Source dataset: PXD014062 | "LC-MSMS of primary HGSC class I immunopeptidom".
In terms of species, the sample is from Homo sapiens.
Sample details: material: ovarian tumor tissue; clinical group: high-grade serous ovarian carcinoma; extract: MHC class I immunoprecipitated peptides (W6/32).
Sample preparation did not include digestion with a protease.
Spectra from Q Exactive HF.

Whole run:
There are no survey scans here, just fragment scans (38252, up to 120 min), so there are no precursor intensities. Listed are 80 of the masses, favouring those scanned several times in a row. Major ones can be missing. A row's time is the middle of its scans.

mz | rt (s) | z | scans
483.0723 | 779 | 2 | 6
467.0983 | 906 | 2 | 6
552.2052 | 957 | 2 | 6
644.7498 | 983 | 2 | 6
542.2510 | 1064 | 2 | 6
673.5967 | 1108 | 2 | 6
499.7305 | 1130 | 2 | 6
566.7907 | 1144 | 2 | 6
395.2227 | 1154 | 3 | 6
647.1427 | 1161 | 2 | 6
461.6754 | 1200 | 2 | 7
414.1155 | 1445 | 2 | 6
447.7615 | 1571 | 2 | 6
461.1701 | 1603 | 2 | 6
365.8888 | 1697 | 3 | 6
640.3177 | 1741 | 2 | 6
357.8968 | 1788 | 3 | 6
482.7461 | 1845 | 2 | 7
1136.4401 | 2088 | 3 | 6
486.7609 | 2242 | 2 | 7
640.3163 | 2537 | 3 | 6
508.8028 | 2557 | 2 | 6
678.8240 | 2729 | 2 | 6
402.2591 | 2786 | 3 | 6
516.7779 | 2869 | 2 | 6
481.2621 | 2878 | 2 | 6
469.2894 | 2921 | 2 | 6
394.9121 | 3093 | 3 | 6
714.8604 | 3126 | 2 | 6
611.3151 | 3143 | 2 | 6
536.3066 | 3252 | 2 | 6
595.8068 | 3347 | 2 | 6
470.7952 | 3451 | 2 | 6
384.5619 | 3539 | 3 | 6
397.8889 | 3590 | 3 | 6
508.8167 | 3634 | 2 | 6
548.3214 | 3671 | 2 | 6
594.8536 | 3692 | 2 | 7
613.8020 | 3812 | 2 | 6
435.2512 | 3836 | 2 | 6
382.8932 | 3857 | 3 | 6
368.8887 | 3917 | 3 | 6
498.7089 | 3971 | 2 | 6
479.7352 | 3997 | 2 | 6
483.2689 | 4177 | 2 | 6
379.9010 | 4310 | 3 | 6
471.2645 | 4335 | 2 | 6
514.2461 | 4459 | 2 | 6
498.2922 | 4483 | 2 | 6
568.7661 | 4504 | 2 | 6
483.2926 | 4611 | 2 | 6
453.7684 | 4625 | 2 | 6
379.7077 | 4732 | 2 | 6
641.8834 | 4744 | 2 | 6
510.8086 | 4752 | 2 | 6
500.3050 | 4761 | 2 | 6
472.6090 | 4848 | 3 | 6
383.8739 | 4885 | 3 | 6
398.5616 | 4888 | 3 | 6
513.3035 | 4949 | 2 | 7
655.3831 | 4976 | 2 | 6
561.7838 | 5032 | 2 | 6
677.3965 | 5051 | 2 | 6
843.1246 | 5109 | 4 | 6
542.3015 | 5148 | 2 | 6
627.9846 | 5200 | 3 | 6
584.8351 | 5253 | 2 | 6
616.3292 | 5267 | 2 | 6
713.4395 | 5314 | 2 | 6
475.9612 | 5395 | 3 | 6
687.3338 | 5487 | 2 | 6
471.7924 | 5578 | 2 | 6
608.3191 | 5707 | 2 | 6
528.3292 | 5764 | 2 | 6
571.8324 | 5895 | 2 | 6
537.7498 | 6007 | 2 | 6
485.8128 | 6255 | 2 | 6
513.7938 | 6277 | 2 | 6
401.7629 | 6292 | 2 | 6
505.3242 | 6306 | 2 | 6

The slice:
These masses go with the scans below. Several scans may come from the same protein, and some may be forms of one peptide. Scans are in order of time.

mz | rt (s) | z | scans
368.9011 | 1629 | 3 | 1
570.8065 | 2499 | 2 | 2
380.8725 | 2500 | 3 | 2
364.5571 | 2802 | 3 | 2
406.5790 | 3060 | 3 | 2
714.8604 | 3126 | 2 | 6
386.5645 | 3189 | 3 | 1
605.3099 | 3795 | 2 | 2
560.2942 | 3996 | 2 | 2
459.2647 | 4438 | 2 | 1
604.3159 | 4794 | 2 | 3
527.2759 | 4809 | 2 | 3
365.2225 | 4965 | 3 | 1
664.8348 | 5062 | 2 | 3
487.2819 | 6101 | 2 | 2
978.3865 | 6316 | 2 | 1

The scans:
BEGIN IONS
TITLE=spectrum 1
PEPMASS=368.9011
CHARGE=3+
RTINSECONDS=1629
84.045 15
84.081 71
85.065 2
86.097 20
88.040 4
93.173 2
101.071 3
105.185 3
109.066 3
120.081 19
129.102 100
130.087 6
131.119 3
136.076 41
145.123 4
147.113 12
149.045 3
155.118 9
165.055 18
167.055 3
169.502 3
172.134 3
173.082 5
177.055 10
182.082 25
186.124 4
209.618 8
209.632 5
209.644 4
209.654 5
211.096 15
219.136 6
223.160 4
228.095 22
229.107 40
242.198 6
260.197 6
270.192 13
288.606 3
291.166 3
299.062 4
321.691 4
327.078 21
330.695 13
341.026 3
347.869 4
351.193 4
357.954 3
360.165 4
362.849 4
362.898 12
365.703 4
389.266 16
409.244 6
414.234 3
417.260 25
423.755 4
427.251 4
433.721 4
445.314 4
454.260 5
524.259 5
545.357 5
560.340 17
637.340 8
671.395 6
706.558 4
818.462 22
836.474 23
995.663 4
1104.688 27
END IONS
ID: RLFKDGKLK
Conf.: 0.99
Protein: Prostaglandin G/H synthase 1 (PTGS1, P23219)
Peak labels:
129.102 y1-H2O
84.081 K-NH3 immonium
1104.688 precursor
417.260 b3
86.097 L/I immonium
120.081 F immonium
560.340 y5
389.266 a3
270.192 b2
330.695 b5 2+
147.113 y1
362.898 precursor-H2O 3+
130.087 y1-NH3
260.197 y2
242.198 a2
545.357 b4
321.691 b5-H2O 2+
88.040 D immonium
223.160 y4 2+
445.314 y4
414.234 DGKL internal

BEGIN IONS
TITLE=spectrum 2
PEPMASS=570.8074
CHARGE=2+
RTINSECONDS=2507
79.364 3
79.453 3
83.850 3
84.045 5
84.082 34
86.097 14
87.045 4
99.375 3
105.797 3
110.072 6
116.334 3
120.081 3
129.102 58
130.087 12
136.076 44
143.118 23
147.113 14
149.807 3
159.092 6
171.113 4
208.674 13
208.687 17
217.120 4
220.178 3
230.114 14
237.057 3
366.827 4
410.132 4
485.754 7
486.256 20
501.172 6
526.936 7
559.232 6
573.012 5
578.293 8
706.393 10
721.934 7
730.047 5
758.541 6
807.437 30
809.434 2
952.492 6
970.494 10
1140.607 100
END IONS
ID: GLYTKGSTWK
Conf.: 0.99
Protein: Nicotinamide/nicotinic acid mononucleotide adenylyltransferase 3 (NMNAT3, Q96T66)
Peak labels:
1140.607 precursor
129.102 y1-H2O
136.076 Y immonium
84.082 K-NH3 immonium
807.437 y7
143.118 a2
86.097 L/I immonium
147.113 y1
130.087 y1-NH3
706.393 y6
970.494 y8
578.293 y5
485.754 y8 2+
952.492 y8-H2O
159.092 W immonium
171.113 b2

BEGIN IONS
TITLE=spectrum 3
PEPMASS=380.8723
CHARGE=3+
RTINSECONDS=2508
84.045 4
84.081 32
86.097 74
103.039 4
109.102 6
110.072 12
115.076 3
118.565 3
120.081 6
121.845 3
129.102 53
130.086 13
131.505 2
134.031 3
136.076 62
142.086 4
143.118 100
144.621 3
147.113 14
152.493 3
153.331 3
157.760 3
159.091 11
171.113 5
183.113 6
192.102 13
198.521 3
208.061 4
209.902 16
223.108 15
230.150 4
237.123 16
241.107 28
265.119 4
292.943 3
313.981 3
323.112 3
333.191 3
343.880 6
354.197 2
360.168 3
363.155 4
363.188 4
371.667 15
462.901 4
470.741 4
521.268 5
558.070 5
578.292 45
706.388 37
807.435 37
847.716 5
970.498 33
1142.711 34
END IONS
The same neutral mass as scan 2, at another charge and at about the same time. Recurring here: that scan's b2, y1, y5, y6, y7 and y8.
ID: GLYTKGSTWK
Conf.: 0.99
Protein: Nicotinamide/nicotinic acid mononucleotide adenylyltransferase 3 (NMNAT3, Q96T66)
Peak labels:
143.118 a2
86.097 L/I immonium
136.076 Y immonium
129.102 y1-H2O
578.292 y5
807.435 y7
706.388 y6
970.498 y8
84.081 K-NH3 immonium
237.123 YT-CO internal
147.113 y1
130.086 y1-NH3
159.091 W immonium
521.268 y4
171.113 b2
230.150 TK internal
265.119 YT internal
333.191 y2

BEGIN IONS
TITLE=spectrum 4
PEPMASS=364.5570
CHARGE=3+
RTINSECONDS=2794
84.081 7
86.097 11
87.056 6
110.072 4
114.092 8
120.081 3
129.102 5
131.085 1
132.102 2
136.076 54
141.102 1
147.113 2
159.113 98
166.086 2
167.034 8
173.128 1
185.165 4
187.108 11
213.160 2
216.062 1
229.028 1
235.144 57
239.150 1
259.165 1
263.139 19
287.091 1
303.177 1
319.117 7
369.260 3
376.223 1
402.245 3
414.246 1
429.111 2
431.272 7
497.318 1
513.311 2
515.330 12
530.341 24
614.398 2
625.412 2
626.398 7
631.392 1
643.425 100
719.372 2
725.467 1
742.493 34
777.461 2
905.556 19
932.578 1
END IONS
ID: SVYVLVRQK
Conf.: 0.99
Protein: Fatty acyl-CoA reductase 1 (FAR1, Q8WVX9)
Peak labels:
643.425 y5
159.113 a2
235.144 VY-CO internal
136.076 Y immonium
742.493 y6
530.341 y4
905.556 y7
263.139 VY internal
86.097 L/I immonium
187.108 b2
431.272 y3
626.398 y5-NH3
84.081 K-NH3 immonium
129.102 y1-H2O
185.165 VL-CO internal
369.260 LVR internal
147.113 y1
513.311 y4-NH3
213.160 VL internal
497.318 LVRQ internal
725.467 y6-NH3
414.246 y3-NH3
376.223 YVL internal

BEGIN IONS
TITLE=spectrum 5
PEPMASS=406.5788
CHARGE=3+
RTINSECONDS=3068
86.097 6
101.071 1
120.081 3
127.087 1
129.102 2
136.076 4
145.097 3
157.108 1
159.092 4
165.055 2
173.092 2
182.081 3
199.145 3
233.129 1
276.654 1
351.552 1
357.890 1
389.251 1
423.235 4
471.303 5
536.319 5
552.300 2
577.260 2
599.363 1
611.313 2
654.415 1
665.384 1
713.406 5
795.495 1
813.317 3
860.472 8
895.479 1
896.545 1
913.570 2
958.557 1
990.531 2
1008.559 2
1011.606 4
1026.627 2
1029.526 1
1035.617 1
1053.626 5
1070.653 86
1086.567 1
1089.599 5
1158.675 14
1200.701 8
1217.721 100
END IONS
ID: unknown

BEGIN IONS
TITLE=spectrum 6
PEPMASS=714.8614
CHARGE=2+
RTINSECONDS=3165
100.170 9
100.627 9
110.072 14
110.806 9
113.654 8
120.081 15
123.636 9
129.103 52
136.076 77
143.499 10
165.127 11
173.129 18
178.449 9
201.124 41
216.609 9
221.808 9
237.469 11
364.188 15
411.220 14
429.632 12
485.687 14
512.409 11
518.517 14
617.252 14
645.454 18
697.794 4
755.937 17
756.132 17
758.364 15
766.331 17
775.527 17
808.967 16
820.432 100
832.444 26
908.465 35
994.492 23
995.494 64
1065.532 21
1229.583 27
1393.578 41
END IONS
ID: no peptide assigned

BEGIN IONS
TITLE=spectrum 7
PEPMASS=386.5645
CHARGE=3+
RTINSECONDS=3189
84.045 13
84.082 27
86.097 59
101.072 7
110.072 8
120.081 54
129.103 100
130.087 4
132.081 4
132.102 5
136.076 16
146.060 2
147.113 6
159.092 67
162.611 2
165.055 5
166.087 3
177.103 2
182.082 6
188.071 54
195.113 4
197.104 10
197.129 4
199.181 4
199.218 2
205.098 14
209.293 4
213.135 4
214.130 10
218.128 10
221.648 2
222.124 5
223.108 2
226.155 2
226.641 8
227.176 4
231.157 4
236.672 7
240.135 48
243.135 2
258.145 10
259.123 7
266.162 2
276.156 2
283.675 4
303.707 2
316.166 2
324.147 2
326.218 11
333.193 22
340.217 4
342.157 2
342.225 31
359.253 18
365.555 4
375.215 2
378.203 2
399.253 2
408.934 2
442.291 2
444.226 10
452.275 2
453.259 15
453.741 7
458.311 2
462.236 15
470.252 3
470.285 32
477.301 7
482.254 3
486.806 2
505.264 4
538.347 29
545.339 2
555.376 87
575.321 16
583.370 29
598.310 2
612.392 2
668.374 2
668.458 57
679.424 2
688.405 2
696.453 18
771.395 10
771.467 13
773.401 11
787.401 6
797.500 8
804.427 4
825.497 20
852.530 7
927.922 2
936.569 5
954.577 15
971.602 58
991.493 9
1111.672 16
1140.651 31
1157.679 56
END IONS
ID: GRKQLLEKW
Conf.: 0.99
Protein: Clathrin heavy chain 1 (CLTC, Q00610) (or a close relative)
Peak labels:
555.376 a5
159.092 W immonium
86.097 L/I immonium
668.458 a6
1157.679 precursor
470.285 b4
342.225 b3
583.370 b5
84.082 K-NH3 immonium
333.193 y2
825.497 b7
696.453 b6
575.321 y4
453.259 b4-NH3
462.236 y3
205.098 y1
84.045 E-H2O immonium
444.226 y3-H2O
197.104 b2-NH3
214.130 b2
797.500 a7
226.641 b4-H2O 2+
101.072 Q immonium
477.301 b8 2+
936.569 b8-NH3
283.675 b5-NH3 2+
340.217 b6-NH3 2+
442.291 a4
688.405 y5
316.166 y2-NH3
223.108 y3-NH3 2+
162.611 b3-H2O 2+
452.275 b4-H2O
679.424 b6-NH3

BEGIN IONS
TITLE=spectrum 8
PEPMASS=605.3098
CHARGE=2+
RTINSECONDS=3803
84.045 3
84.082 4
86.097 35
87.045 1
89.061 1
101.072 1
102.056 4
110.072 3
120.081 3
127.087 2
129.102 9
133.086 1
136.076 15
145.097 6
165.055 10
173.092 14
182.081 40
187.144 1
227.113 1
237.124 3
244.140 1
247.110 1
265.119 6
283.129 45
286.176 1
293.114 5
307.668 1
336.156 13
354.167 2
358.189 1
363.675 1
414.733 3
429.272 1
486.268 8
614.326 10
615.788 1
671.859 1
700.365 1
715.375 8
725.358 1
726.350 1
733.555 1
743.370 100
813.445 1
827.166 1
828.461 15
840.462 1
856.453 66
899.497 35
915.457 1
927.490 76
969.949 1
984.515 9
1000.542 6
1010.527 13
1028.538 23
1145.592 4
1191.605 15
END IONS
ID: SRLEQEIATY
Conf.: 0.99
Protein: Keratin, type I cytoskeletal 19 (KRT19, P08727) (or a close relative)
Peak labels:
743.370 b6
927.490 b8
856.453 b7
283.129 y2
182.081 y1
86.097 L/I immonium
899.497 a8
1028.538 b9
136.076 Y immonium
828.461 a7
173.092 AT internal
1010.527 b9-H2O
336.156 y3-H2O
614.326 b5
715.375 a6
486.268 b4
1000.542 a9
145.097 AT-CO internal
265.119 y2-H2O
102.056 E immonium
84.045 E-H2O immonium
354.167 y3
101.072 Q immonium
227.113 b2-NH3
725.358 b6-H2O
244.140 b2
286.176 IAT internal
363.675 b6-NH3 2+
307.668 b5 2+

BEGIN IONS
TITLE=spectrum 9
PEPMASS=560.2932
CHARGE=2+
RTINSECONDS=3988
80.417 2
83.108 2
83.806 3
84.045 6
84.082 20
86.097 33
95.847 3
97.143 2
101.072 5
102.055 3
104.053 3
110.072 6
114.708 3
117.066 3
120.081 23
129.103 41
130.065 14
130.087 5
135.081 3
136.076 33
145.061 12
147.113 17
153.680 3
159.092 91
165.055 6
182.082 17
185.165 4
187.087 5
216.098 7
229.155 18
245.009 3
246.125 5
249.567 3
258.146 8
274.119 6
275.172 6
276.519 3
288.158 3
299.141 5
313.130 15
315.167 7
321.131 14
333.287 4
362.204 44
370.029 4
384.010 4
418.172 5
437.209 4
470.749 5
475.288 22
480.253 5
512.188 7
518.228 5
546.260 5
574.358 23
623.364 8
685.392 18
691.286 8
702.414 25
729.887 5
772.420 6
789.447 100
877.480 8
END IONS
ID: GSWSQVLSQK
Conf.: 0.99
Protein: tRNA (cytidine(32)/guanosine(34)-2'-O)-methyltransferase (FTSJ1, Q9UET6)
Peak labels:
789.447 y7
159.092 W immonium
362.204 y3
129.103 y1-H2O
86.097 L/I immonium
702.414 y6
574.358 y5
475.288 y4
84.082 K-NH3 immonium
685.392 y6-NH3
147.113 y1
313.130 b3-H2O
145.061 b2
258.146 y2-NH3
216.098 SQ internal
315.167 SQV internal
274.119 SW internal
84.045 Q-NH3 immonium
275.172 y2
772.420 y7-NH3
101.072 Q immonium
418.172 b4
130.087 y1-NH3
246.125 SW-CO internal
117.066 a2

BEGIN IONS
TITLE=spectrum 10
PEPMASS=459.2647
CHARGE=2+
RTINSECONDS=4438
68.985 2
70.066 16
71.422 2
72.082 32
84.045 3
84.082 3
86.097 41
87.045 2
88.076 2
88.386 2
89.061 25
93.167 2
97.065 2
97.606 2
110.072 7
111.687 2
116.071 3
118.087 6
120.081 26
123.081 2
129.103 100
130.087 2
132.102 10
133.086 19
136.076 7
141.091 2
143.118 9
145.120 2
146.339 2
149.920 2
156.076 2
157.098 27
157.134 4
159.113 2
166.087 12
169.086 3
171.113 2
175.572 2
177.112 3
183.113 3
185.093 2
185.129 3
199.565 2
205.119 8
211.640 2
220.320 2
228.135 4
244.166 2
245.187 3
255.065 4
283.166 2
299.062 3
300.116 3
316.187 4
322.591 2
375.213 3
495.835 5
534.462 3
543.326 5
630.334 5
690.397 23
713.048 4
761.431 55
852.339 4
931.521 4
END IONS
ID: GVAFRAPSI
Conf.: 0.98
Protein: Keratin, type I cytoskeletal 19 (KRT19, P08727) (or a close relative)
Peak labels:
129.103 a2
761.431 y7
86.097 L/I immonium
72.082 V immonium
157.098 b2
120.081 F immonium
690.397 y6
70.066 P immonium
132.102 y1
143.118 VA-CO internal
543.326 y5
228.135 b3
316.187 y3
375.213 AFR internal
171.113 VA internal
185.093 PS internal

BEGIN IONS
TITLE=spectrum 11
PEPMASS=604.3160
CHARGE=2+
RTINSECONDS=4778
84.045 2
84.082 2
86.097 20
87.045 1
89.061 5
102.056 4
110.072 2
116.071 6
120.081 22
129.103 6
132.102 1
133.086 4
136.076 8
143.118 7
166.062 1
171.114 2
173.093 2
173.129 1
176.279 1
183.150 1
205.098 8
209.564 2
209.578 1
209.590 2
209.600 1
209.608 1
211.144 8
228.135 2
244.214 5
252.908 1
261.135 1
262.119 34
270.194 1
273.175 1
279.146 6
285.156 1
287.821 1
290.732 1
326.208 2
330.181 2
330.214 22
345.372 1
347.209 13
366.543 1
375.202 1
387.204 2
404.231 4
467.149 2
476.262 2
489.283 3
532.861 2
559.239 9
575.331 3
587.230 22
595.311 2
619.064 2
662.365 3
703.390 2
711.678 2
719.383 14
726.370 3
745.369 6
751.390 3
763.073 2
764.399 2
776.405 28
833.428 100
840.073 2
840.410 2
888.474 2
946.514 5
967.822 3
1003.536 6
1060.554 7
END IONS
ID: FGGLGGGSVRFGP
Conf.: 0.99
Protein: Keratin, type I cytoskeletal 19 (KRT19, P08727) (or a close relative)
Peak labels:
833.428 y9
262.119 b3
776.405 y8
120.081 F immonium
86.097 L/I immonium
719.383 y7
347.209 a4
205.098 b2
143.118 GL-CO internal
1060.554 y12
116.071 y1
1003.536 y11
946.514 y10
662.365 y6
575.331 y5
476.262 y4
173.093 y2
228.135 GGL internal
595.311 precursor-H2O 2+
888.474 b10
171.114 GL internal
375.202 b4
285.156 GGLG internal

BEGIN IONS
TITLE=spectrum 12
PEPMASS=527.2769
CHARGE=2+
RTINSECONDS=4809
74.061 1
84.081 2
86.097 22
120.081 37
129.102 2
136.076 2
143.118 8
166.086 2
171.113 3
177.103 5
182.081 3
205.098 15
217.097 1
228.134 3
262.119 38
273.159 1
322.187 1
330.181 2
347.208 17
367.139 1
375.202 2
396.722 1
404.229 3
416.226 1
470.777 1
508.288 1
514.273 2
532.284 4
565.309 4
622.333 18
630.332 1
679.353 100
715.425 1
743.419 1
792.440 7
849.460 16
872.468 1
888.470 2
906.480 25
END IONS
Compared with scan 11, this peptide measures about 154.08 Da lighter. Shared peaks include scan 11's b2, b3, b4 and b10. Moved by the same mass: that scan's y4 to 322.187 (y2 here), y6 to 508.288 (y4 here), y7 to 565.309 (y5 here), y8 to 622.333 (y6 here), y9 to 679.353 (y7 here).
ID: FGGLGGGSVRF
Conf.: 0.99
Protein: Keratin, type I cytoskeletal 19 (KRT19, P08727) (or a close relative)
Peak labels:
679.353 y7
262.119 b3
120.081 F immonium
906.480 y10
86.097 L/I immonium
622.333 y6
347.208 a4
849.460 y9
205.098 b2
143.118 GL-CO internal
792.440 y8
177.103 a2
565.309 y5
404.229 y3-NH3
171.113 GL internal
228.134 GGL internal
375.202 b4
888.470 b10
166.086 y1
508.288 y4
416.226 y9-H2O 2+
322.187 y2
396.722 y8 2+

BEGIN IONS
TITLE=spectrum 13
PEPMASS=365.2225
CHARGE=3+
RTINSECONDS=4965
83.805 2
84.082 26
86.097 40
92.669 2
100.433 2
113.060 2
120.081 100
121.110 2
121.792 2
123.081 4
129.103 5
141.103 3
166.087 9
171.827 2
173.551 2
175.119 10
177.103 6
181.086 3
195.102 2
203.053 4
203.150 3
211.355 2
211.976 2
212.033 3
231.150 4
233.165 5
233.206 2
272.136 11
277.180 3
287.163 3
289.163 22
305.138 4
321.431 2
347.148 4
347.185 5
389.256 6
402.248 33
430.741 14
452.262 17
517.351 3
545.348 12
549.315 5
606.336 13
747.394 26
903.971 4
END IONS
ID: KLFVGFLNR
Conf.: 0.99
Protein: Sphingomyelin phosphodiesterase 4 (SMPD4, Q9NXE4)
Peak labels:
120.081 F immonium
86.097 L/I immonium
402.248 y3
84.082 K-NH3 immonium
289.163 y2
606.336 y5
545.348 b5
272.136 y2-NH3
175.119 y1
389.256 b3
549.315 y4
517.351 a5

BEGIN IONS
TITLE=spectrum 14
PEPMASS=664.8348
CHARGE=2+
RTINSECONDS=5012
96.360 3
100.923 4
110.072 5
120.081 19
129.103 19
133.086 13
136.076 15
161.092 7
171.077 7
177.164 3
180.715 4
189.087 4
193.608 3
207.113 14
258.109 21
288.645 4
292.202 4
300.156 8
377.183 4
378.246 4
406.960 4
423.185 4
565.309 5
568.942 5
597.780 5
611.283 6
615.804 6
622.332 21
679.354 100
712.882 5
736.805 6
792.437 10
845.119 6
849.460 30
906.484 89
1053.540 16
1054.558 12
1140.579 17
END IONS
Against scan 12, this peptide measures about 275.12 Da heavier. The peaks in common include scan 12's y5, y6, y7, y8, y9 and y10.
ID: TSSFGGLGGGSVRF
Conf.: 0.99
Protein: Keratin, type I cytoskeletal 19 (KRT19, P08727) (or a close relative)
Peak labels:
679.354 y7
906.484 y10
849.460 y9
622.332 y6
258.109 b3-H2O
120.081 F immonium
1140.579 y12
1053.540 y11
792.437 y8
161.092 a2
171.077 b2-H2O
565.309 y5
423.185 b4
189.087 b2

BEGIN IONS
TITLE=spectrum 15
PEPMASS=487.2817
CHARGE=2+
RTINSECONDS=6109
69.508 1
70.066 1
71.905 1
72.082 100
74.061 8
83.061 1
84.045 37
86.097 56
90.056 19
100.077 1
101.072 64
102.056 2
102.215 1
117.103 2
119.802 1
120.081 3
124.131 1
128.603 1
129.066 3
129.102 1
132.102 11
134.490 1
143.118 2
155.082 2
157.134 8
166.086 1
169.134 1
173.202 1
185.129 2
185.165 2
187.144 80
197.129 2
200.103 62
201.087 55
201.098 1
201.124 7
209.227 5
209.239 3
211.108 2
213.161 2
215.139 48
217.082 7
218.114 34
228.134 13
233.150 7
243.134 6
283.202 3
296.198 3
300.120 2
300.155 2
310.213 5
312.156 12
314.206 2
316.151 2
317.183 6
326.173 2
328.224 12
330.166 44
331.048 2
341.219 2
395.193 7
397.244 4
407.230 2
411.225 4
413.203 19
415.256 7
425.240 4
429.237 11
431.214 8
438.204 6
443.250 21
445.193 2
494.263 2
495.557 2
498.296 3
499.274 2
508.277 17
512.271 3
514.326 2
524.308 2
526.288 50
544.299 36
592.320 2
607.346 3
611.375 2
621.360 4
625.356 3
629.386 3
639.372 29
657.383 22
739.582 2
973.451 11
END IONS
ID: TLISELVQA
Conf.: 0.99
Protein: Cullin-7 (CUL7, Q14999)
Peak labels:
72.082 V immonium
187.144 a2
101.072 Q immonium
200.103 y2-H2O
86.097 L/I immonium
201.087 y2-NH3
526.288 b5-H2O
215.139 b2
330.166 ISE internal
84.045 E-H2O immonium
544.299 b5
218.114 y2
639.372 b6-H2O
657.383 b6
443.250 LISE internal
90.056 y1
228.134 VQ internal
312.156 ISE-H2O internal
328.224 b3
429.237 SELV internal
74.061 a1
415.256 b4
217.082 SE internal
201.124 IS internal
243.134 EL internal
317.183 y3
310.213 b3-H2O
397.244 b4-H2O
629.386 a6
296.198 LIS-H2O internal
300.155 y3-NH3
341.219 LVQ internal
314.206 LIS internal
185.165 LV-CO internal
102.056 E immonium
197.129 b2-H2O
213.161 LV internal

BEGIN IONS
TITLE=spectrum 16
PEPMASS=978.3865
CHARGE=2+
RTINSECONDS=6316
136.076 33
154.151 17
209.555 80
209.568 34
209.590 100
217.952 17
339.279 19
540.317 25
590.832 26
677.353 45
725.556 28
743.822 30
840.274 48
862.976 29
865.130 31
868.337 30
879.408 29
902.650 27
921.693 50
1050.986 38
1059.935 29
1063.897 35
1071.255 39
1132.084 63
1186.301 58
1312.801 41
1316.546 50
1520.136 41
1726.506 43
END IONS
ID: no confident match

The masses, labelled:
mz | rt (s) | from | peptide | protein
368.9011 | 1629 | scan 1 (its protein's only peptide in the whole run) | RLFKDGKLK | PTGS1 (rests on one peptide)
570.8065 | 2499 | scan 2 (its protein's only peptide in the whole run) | GLYTKGSTWK | NMNAT3 (rests on one peptide)
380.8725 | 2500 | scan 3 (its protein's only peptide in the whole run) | GLYTKGSTWK | NMNAT3 (rests on one peptide)
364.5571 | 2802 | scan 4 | SVYVLVRQK | FAR1
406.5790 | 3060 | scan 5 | unlabelled | -
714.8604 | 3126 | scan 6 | unlabelled | -
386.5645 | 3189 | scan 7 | GRKQLLEKW | CLTC (or a close relative)
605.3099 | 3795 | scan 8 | SRLEQEIATY | KRT19 (or a close relative)
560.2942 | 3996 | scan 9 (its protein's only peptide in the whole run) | GSWSQVLSQK | FTSJ1 (rests on one peptide)
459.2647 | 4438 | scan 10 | GVAFRAPSI | KRT19 (or a close relative)
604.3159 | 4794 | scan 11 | FGGLGGGSVRFGP | KRT19 (or a close relative)
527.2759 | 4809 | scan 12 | FGGLGGGSVRF | KRT19 (or a close relative)
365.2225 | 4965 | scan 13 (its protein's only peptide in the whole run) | KLFVGFLNR | SMPD4 (rests on one peptide)
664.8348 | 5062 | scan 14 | TSSFGGLGGGSVRF | KRT19 (or a close relative)
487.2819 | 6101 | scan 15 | TLISELVQA | CUL7
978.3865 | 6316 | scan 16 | unlabelled | -

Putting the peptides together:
- Scans 8, 10, 11, 12 and 14: 5 peptides of Keratin, type I cytoskeletal 19 (KRT19, P08727). These scans cover residues 12-36 and 371-380 of its 400 residues.